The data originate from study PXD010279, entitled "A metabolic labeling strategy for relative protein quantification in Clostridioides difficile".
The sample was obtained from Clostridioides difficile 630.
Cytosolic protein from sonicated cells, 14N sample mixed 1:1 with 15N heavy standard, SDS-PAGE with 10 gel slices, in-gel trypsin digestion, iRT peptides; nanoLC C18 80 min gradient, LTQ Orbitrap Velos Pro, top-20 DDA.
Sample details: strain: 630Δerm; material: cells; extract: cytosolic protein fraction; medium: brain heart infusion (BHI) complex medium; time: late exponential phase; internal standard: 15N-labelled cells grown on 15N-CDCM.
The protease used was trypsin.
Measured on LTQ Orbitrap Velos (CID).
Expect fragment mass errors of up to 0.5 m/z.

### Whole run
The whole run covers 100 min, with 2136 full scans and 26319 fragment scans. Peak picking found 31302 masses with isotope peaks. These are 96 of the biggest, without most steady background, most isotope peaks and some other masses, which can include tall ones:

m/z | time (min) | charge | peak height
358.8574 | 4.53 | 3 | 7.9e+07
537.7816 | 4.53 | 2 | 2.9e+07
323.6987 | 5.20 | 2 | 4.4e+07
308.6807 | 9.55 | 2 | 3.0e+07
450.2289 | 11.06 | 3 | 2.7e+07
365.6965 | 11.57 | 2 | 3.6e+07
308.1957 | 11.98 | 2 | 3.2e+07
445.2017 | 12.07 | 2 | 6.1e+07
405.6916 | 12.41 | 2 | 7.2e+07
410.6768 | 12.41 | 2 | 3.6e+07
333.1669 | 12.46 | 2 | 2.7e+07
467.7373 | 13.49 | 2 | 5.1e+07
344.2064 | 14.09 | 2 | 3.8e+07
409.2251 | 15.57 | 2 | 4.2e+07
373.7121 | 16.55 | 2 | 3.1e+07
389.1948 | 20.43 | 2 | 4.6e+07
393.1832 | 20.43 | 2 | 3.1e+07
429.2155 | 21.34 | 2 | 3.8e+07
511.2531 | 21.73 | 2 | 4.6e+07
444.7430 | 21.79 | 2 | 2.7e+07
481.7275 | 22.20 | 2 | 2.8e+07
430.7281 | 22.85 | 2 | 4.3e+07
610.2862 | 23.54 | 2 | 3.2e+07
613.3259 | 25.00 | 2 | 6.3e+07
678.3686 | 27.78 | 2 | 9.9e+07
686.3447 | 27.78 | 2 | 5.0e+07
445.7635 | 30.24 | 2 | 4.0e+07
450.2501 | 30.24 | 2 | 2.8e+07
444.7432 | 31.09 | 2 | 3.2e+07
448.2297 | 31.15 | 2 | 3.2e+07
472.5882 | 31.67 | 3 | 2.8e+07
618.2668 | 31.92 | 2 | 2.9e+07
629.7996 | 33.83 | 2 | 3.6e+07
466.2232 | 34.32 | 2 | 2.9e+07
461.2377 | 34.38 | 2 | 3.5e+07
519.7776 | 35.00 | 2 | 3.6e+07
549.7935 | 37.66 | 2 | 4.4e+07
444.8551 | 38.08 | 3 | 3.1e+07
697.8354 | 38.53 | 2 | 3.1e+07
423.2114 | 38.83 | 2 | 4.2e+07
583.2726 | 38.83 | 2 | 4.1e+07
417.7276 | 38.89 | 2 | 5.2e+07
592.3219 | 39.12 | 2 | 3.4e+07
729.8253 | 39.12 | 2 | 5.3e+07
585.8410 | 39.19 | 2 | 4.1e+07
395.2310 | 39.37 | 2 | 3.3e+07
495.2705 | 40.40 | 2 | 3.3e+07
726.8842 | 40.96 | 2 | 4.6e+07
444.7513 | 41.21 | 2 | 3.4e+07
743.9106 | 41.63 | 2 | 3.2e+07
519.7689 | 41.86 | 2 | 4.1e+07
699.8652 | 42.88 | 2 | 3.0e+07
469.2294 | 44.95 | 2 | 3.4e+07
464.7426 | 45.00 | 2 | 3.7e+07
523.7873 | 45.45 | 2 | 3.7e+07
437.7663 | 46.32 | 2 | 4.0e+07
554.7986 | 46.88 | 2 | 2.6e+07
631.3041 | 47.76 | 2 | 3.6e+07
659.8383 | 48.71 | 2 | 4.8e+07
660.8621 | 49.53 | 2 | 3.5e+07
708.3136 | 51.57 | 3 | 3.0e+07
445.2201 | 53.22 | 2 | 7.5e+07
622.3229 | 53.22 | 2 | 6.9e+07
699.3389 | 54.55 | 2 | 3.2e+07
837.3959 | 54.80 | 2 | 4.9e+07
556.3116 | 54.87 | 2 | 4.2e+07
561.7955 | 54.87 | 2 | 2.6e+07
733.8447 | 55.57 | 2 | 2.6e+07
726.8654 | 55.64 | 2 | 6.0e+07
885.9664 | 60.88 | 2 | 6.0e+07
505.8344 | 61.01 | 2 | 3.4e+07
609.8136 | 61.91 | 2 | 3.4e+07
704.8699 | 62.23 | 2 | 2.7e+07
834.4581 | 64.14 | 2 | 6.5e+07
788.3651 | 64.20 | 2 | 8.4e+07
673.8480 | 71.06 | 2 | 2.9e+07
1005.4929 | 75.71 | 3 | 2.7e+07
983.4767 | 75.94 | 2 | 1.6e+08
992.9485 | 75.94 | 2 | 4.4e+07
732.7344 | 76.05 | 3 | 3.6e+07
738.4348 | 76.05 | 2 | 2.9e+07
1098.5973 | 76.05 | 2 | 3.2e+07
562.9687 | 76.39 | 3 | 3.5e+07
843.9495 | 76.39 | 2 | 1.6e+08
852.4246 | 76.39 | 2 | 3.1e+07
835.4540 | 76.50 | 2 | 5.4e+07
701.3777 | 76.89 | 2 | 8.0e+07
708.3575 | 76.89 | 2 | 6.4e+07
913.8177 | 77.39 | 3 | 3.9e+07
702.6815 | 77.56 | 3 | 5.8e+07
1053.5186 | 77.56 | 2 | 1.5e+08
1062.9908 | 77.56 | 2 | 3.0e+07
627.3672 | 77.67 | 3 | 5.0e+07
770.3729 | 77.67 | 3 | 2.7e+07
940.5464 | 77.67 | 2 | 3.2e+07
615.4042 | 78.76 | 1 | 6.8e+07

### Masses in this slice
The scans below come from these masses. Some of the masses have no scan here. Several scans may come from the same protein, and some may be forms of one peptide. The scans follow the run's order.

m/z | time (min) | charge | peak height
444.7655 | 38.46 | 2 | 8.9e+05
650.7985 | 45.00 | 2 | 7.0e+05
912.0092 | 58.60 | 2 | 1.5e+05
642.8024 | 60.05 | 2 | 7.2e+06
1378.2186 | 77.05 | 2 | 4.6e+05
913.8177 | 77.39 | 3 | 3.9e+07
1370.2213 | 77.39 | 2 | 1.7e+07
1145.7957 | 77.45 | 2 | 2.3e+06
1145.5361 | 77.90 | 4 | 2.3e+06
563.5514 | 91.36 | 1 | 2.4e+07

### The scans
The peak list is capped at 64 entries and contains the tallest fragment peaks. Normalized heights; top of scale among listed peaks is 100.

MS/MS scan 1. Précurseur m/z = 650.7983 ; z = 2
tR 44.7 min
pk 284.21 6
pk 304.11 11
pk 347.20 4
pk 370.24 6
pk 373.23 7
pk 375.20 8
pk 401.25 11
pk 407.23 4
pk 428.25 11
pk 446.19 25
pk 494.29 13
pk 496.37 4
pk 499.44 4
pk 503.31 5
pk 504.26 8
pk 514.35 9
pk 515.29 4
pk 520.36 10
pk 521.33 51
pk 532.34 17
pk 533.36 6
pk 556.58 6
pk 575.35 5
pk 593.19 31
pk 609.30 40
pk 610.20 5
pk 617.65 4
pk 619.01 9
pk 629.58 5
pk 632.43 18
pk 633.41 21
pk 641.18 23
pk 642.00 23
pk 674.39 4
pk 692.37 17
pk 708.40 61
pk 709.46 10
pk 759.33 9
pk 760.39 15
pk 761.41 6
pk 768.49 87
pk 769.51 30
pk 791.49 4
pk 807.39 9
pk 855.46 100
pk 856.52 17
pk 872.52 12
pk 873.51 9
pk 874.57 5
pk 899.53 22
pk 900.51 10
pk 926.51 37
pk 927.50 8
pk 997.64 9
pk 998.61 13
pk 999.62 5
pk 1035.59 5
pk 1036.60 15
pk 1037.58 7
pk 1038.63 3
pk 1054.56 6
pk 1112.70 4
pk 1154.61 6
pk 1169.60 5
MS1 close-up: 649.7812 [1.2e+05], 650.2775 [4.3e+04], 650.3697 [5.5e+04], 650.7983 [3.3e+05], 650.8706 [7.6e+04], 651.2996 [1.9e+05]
Assigned peaks: b3 = 304.11 | a4 = 347.20 | b4 = 375.20 | y3 = 407.23 | b5-H2O or y7^2+ = 428.25 | b5 = 446.19 | y4 = 494.29 | y9^2+ = 499.44 | b6-H2O = 575.35 | b6 = 593.19 | y5 = 609.30 | y5 M+1 = 610.20 | b7-H2O = 674.39 | b7 = 692.37 | y6 = 708.40 | y6 M+1 = 709.46 | b8 = 807.39 | y7 = 855.46 | y7 M+1 = 856.52 | y8 = 926.51 | y8 M+1 = 927.50 | y9 = 997.64 | y10 = 1112.70 | b11 = 1154.61 | y11 = 1169.60
Sequence: MGDAAFVDSM[Oxidation]IK
Match probability: 99%
Lower-ranked matches: none
From: Acetyl-CoA acetyltransferase (thlA, Q18AR0)

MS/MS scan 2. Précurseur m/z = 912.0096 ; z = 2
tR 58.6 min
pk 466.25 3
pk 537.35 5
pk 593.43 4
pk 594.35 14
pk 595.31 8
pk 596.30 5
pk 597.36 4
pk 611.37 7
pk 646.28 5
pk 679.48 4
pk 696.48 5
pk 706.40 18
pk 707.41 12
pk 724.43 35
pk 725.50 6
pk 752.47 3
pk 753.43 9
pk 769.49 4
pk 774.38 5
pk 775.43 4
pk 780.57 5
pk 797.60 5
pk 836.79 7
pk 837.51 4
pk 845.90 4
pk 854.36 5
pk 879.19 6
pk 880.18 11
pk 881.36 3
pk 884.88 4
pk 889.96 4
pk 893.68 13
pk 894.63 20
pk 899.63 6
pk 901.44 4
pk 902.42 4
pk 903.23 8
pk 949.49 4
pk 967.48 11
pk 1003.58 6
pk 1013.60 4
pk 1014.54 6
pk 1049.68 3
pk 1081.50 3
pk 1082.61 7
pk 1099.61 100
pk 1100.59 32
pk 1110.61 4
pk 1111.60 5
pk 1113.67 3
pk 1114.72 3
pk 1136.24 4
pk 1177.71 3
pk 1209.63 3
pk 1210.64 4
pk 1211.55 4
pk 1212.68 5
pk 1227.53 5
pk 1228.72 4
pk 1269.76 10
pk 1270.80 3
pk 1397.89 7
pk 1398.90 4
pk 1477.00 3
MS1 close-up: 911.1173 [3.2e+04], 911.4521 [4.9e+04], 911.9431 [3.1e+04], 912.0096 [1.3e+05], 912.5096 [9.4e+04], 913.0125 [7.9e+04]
Assigned peaks: b5-NH3 = 466.25 | b6-NH3 = 537.35 | b7-H2O = 593.43 | b7-NH3 = 594.35 | b7 = 611.37 | y6 = 646.28 | a8 = 696.48 | b8-H2O = 706.40 | b8 = 724.43 | b8 M+1 = 725.50 | y7 = 774.38 | b11 = 1049.68 | y10-H2O = 1081.50 | y10-NH3 = 1082.61 | y10 = 1099.61 | y10 M+1 = 1100.59 | b12 = 1177.71 | y11 = 1212.68 | y12 = 1269.76 | y12 M+1 = 1270.80 | y14 = 1397.89 | y14 M+1 = 1398.90
Sequence: QIALGAGIPVEKPAMTIN
Match probability: 99%
Lower-ranked matches: none
From: Acetyl-CoA acetyltransferase (thlA, Q18AR0) (or a close relative)

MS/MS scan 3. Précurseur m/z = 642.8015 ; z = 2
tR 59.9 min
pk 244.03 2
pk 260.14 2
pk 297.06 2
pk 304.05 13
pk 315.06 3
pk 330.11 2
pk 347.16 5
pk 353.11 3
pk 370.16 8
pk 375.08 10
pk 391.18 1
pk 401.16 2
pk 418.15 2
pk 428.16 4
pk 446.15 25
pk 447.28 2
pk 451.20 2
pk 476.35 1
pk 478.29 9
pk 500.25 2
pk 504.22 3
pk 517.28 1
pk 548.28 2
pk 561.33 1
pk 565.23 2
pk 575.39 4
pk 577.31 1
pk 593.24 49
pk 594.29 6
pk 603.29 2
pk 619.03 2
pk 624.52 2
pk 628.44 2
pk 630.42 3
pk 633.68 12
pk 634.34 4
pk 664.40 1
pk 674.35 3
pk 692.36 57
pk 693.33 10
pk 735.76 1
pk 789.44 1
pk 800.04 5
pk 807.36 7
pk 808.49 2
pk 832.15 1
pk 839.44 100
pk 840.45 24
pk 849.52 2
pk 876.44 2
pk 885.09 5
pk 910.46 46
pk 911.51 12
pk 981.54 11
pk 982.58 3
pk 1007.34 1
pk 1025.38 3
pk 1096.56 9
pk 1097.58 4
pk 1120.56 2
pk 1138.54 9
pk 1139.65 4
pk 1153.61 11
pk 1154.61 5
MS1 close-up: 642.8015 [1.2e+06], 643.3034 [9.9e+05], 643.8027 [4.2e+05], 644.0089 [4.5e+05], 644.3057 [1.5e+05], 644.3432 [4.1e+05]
Compared with scan 1, the neutral mass is about 15.99 Da lighter. The peaks in common include scan 1's b3, b4, b5 and b8. Shifted by that mass: scan 1's b11 to 1138.54, y4 to 478.29, y6 to 692.36, y7 to 839.44, y8 to 910.46.
Assigned peaks: b3 = 304.05 | a4 = 347.16 | b4 = 375.08 | a5 = 418.15 | b5-H2O = 428.16 | b5 = 446.15 | b5 M+1 = 447.28 | y4 = 478.29 | b6 or y5 = 593.24 | p-H2O^2+ = 633.68 | y6 = 692.36 | y6 M+1 = 693.33 | b8 = 807.36 | b8 M+1 = 808.49 | y7 = 839.44 | y7 M+1 = 840.45 | y8 = 910.46 | y8 M+1 = 911.51 | y9 = 981.54 | y9 M+1 = 982.58 | b10 = 1025.38 | y10 = 1096.56 | y10 M+1 = 1097.58 | b11-H2O = 1120.56 | b11 = 1138.54 | b11 M+1 = 1139.65 | y11 = 1153.61 | y11 M+1 = 1154.61
Sequence: MGDAAFVDSMIK
Match probability: 99%
Lower-ranked matches: none
From: Acetyl-CoA acetyltransferase (thlA, Q18AR0)

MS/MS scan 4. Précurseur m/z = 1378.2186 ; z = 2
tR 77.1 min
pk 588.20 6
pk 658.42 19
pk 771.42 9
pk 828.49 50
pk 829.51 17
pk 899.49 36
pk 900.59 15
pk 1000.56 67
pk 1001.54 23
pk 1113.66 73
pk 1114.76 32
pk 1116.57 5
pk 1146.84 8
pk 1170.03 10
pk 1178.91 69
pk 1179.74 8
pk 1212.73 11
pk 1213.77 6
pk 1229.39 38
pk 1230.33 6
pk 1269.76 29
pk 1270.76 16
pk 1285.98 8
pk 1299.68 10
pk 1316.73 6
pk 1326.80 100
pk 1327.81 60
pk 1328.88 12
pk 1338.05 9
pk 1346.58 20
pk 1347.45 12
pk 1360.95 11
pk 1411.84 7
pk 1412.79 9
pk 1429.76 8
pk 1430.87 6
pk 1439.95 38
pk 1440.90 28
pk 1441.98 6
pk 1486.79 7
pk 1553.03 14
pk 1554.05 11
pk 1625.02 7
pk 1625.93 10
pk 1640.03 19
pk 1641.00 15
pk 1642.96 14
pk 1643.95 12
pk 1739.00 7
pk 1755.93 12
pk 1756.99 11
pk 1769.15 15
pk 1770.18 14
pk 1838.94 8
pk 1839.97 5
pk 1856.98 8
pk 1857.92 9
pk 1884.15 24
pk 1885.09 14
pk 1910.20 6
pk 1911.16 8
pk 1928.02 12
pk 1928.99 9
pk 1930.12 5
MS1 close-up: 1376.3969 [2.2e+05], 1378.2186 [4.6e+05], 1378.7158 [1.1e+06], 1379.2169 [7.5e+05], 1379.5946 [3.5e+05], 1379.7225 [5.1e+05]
Assigned peaks: y6 = 658.42 | y7 = 771.42 | y8 = 828.49 | y8 M+1 = 829.51 | y9 = 899.49 | y9 M+1 = 900.59 | y10 = 1000.56 | y10 M+1 = 1001.54 | y11 = 1113.66 | y11 M+1 = 1114.76 | b10 = 1116.57 | y23^2+ = 1178.91 | y12 = 1212.73 | y12 M+1 = 1213.77 | y24^2+ = 1229.39 | y13 = 1269.76 | y13 M+1 = 1270.76 | y25^2+ = 1285.98 | b12-NH3 = 1299.68 | b12 = 1316.73 | y14 = 1326.80 | y14 M+1 = 1327.81 | b13-H2O = 1411.84 | b13-NH3 = 1412.79 | b13 = 1429.76 | b13 M+1 = 1430.87 | y15 = 1439.95 | y15 M+1 = 1440.90 | b14 = 1486.79 | y16 = 1553.03 | y16 M+1 = 1554.05 | b16-H2O = 1625.02 | y17 = 1640.03 | y17 M+1 = 1641.00 | b16 = 1642.96 | b16 M+1 = 1643.95 | b17-NH3 = 1739.00 | b17 = 1755.93 | b17 M+1 = 1756.99 | y18 = 1769.15 | y18 M+1 = 1770.18 | b18-H2O = 1838.94 | b18 = 1856.98 | b18 M+1 = 1857.92 | y19 = 1884.15 | y19 M+1 = 1885.09 | b19-H2O = 1910.20 | b19 = 1928.02 | b19 M+1 = 1928.99
Sequence: ANITPDM[Oxidation]IDESLLGGVLTAGLGQNIAR
Match probability: 99%
Lower-ranked matches: none
From: Acetyl-CoA acetyltransferase (thlA, Q18AR0) (or a close relative)

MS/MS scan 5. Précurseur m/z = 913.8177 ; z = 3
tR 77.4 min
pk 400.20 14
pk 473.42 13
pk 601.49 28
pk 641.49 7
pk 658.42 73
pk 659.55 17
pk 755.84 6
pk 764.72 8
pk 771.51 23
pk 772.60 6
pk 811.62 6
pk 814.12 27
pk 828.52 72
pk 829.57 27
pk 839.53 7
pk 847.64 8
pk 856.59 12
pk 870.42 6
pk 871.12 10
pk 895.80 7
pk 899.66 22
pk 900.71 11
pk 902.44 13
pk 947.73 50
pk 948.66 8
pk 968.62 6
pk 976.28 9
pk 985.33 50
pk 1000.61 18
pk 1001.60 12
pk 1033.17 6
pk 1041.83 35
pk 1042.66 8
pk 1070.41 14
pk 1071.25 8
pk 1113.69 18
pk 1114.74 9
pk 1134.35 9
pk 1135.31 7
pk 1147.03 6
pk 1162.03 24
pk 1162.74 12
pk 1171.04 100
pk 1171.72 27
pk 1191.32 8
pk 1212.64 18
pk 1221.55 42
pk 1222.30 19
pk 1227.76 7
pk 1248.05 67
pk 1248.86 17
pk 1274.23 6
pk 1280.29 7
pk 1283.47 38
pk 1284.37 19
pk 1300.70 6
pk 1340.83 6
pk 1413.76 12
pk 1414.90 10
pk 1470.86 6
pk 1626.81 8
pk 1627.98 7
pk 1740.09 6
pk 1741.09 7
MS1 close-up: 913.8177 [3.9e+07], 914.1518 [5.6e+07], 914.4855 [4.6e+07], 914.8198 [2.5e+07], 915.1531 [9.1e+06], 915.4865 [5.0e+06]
Against scan 4, the neutral mass is about 15.99 Da lighter. Shared peaks include scan 4's y6, y7, y8, y9, y10 and y11. Shifted by that mass: scan 4's b12 to 1300.70, b13 to 1413.76, b14 to 1470.86, b16 to 1626.81, b17 to 1740.09.
Assigned peaks: b4 = 400.20 | y4 = 473.42 | y5 = 601.49 | y6 = 658.42 | y6 M+1 = 659.55 | b15^2+ = 764.72 | y7 = 771.51 | y7 M+1 = 772.60 | b16^2+ = 814.12 | y8 = 828.52 | y8 M+1 = 829.57 | b8-NH3 = 839.53 | b8 = 856.59 | b17^2+ = 870.42 | y9 = 899.66 | y9 M+1 = 900.71 | b19-H2O^2+ = 947.73 | b20-H2O^2+ = 976.28 | b20^2+ = 985.33 | y10 = 1000.61 | y10 M+1 = 1001.60 | b21^2+ = 1041.83 | b22^2+ = 1070.41 | y11 = 1113.69 | y11 M+1 = 1114.74 | b23^2+ = 1134.35 | y23^2+ = 1171.04 | b24^2+ = 1191.32 | y24^2+ = 1221.55 | b25^2+ = 1248.05 | b26-H2O^2+ = 1274.23 | b26^2+ = 1283.47 | b12 = 1300.70 | b13 = 1413.76 | b13 M+1 = 1414.90 | b14 = 1470.86 | b16 = 1626.81 | b16 M+1 = 1627.98 | b17 = 1740.09 | b17 M+1 = 1741.09
Sequence: ANITPDMIDESLLGGVLTAGLGQNIAR
Match probability: 99%
Lower-ranked matches: none
From: Acetyl-CoA acetyltransferase (thlA, Q18AR0) (or a close relative)

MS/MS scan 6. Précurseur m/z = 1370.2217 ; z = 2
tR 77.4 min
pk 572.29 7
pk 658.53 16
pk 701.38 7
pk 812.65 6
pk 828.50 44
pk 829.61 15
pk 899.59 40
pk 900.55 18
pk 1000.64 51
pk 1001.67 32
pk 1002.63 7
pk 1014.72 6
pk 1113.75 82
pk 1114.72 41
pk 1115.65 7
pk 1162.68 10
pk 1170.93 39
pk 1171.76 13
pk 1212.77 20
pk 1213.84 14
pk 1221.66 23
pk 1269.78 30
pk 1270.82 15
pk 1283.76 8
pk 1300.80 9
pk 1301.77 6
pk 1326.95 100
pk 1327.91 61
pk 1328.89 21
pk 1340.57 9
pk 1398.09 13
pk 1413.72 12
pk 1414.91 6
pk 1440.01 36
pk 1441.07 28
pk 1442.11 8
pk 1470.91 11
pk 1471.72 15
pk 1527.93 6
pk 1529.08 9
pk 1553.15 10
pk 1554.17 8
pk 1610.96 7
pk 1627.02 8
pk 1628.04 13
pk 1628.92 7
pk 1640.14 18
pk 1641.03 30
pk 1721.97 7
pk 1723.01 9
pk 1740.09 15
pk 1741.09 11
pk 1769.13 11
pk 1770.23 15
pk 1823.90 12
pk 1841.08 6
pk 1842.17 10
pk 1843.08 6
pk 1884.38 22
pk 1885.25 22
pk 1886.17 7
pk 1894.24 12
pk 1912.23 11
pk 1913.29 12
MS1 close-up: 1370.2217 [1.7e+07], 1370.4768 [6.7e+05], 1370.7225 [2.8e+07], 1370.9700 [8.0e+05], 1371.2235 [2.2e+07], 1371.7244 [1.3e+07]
The same neutral mass as scan 5, in a different charge state and at about the same time. Recurring here: scan 5's b16, b17, y6, y8, y9, y10, y11 and y23^2+.
Assigned peaks: y6 = 658.53 | y8 = 828.50 | y8 M+1 = 829.61 | y9 = 899.59 | y9 M+1 = 900.55 | y10 = 1000.64 | y10 M+1 = 1001.67 | y11 = 1113.75 | y11 M+1 = 1114.72 | y23^2+ = 1170.93 | y12 = 1212.77 | y12 M+1 = 1213.84 | y13 = 1269.78 | y13 M+1 = 1270.82 | b12-NH3 = 1283.76 | b12 = 1300.80 | b12 M+1 = 1301.77 | y14 = 1326.95 | y14 M+1 = 1327.91 | b13 = 1413.72 | b13 M+1 = 1414.91 | y15 = 1440.01 | y15 M+1 = 1441.07 | b14 = 1470.91 | b15 = 1527.93 | y16 = 1553.15 | y16 M+1 = 1554.17 | b16 = 1627.02 | y17 = 1640.14 | b17-H2O = 1721.97 | b17-NH3 = 1723.01 | b17 = 1740.09 | b17 M+1 = 1741.09 | y18 = 1769.13 | y18 M+1 = 1770.23 | b18-NH3 = 1823.90 | b18 = 1841.08 | y19 = 1884.38 | y19 M+1 = 1885.25 | b19-H2O = 1894.24 | b19 = 1912.23 | b19 M+1 = 1913.29
Sequence: ANITPDMIDESLLGGVLTAGLGQNIAR
Match probability: 99%
Lower-ranked matches: none
From: Acetyl-CoA acetyltransferase (thlA, Q18AR0) (or a close relative)

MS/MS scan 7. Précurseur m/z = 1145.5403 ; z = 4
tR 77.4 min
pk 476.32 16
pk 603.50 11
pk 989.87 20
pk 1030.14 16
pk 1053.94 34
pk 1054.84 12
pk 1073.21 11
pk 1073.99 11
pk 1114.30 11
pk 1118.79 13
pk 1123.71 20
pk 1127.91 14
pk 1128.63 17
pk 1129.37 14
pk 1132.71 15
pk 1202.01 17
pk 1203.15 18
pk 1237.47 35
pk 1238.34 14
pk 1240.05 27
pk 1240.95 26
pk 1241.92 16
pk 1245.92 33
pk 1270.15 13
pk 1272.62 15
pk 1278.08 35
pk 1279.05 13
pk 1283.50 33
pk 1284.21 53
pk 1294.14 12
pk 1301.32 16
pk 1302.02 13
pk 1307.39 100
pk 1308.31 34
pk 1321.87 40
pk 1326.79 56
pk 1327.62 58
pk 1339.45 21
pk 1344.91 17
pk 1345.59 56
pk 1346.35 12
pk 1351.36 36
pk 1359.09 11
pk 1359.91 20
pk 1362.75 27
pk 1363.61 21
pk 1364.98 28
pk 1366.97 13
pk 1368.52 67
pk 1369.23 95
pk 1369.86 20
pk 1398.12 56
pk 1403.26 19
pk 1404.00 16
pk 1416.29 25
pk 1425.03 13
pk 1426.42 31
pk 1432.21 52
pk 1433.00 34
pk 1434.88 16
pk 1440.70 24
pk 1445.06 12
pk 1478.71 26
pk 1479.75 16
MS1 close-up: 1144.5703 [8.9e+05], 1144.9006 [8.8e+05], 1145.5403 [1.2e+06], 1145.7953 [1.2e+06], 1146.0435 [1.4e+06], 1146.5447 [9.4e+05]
Assigned peaks: y4 = 476.32 | b19^2+ = 1053.94 | y20^2+ or y31^3+ = 1202.01 | b31^3+ = 1203.15 | y21^2+ = 1237.47 | y32^3+ or b32-H2O^3+ = 1240.05 | b32^3+ = 1245.92 | y33^3+ = 1278.08 | y22^2+ = 1294.14 | b34^3+ = 1307.39 | y12 = 1345.59 | y23^2+ = 1351.36 | y35^3+ = 1364.98 | b24^2+ = 1368.52 | y36^3+ = 1403.26 | b25^2+ = 1425.03 | y37^3+ = 1432.21
Sequence: DGLSDIFNNYHMGITAENIAEQWN[Deamidated]ITREEQDELALASQNK
Match probability: 35%
Lower-ranked matches: DGLSDIFNNYHMGITAENIAEQ[Deamidated]WNITREEQDELALASQNK - 15%; DGLSDIFNNYHMGITAENIAEQWNITREEQ[Deamidated]DELALASQNK - 10%; DGLSDIFNNYHMGITAEN[Deamidated]IAEQWNITREEQDELALASQNK - 10%; something else - 30%
Positional isomers that this scan does not fully resolve.
From: Acetyl-CoA acetyltransferase (thlA, Q18AR0), if the peptide is right

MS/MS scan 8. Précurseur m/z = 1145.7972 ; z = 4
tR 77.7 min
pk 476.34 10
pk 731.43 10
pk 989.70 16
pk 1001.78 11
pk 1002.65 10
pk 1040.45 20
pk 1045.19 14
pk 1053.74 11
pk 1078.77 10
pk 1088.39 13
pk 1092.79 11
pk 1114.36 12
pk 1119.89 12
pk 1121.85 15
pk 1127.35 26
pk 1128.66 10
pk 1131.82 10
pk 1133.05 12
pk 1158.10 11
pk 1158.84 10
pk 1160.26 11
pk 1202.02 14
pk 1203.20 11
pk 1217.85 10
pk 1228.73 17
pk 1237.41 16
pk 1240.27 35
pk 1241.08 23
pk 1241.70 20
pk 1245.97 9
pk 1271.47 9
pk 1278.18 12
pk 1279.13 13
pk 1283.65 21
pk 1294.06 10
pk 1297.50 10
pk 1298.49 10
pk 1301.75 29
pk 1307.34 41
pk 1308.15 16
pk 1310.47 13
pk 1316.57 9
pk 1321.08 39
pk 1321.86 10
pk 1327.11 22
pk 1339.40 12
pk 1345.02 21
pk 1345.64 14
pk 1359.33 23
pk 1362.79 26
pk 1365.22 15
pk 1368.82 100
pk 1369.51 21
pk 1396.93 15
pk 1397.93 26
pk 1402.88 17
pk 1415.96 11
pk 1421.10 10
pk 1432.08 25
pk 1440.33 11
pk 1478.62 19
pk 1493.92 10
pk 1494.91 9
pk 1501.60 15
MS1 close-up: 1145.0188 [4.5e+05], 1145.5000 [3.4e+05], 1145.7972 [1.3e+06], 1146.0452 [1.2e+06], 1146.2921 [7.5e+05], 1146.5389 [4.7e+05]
Assigned peaks: y4 = 476.34 | y7 = 731.43 | b19^2+ = 1053.74 | y10 = 1088.39 | b22^2+ = 1217.85 | y21^2+ = 1237.41 | y22^2+ = 1294.06 | b34^3+ = 1307.34 | b23^2+ = 1310.47 | y12 = 1345.64 | y36^3+ = 1402.88 | y26^2+ = 1501.60
Sequence: DGLSDIFNNYHMGITAENIAEQWNITREEQDELALASQNK with an M+2 precursor
Match probability: 40%
Lower-ranked matches: DGLSDIFNNYHMGITAENIAEQWN[Deamidated]ITREEQDELALASQNK with an M+1 precursor - 25%; DGLSDIFNNYHMGITAENIAEQWNITREEQ[Deamidated]DELALASQNK with an M+1 precursor - 10%; DGLSDIFNNYHMGITAENIAEQ[Deamidated]WNITREEQDELALASQNK with an M+1 precursor - 5%; something else - 20%
The 1 Da shift has two readings: isotope or deamidation.
From: Acetyl-CoA acetyltransferase (thlA, Q18AR0), if the peptide is right

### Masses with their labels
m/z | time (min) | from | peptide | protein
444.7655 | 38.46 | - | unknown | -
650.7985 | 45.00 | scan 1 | MGDAAFVDSM[Oxidation]IK | thlA
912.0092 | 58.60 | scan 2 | QIALGAGIPVEKPAMTIN | thlA (or a close relative)
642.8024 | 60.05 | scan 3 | MGDAAFVDSMIK | thlA
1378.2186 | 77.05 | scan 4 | ANITPDM[Oxidation]IDESLLGGVLTAGLGQNIAR | thlA (or a close relative)
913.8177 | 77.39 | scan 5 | ANITPDMIDESLLGGVLTAGLGQNIAR | thlA (or a close relative)
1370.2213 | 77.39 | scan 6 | ANITPDMIDESLLGGVLTAGLGQNIAR | thlA (or a close relative)
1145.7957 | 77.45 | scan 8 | DGLSDIFNNYHMGITAENIAEQWNITREEQDELALASQNK with an M+2 precursor (only a guess) | thlA, if the peptide is right
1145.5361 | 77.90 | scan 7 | DGLSDIFNNYHMGITAENIAEQWN[Deamidated]ITREEQDELALASQNK (only a guess) | thlA, if the peptide is right
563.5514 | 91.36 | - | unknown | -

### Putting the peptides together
- Scans 1, 2, 3, 4, 5 and 6: 3 peptides of Acetyl-CoA acetyltransferase (thlA, Q18AR0). These scans cover residues 41-85 and 134-145 of its 391 residues. 2 of the peptides could also come from a close relative. Scans 7 and 8 may belong here too.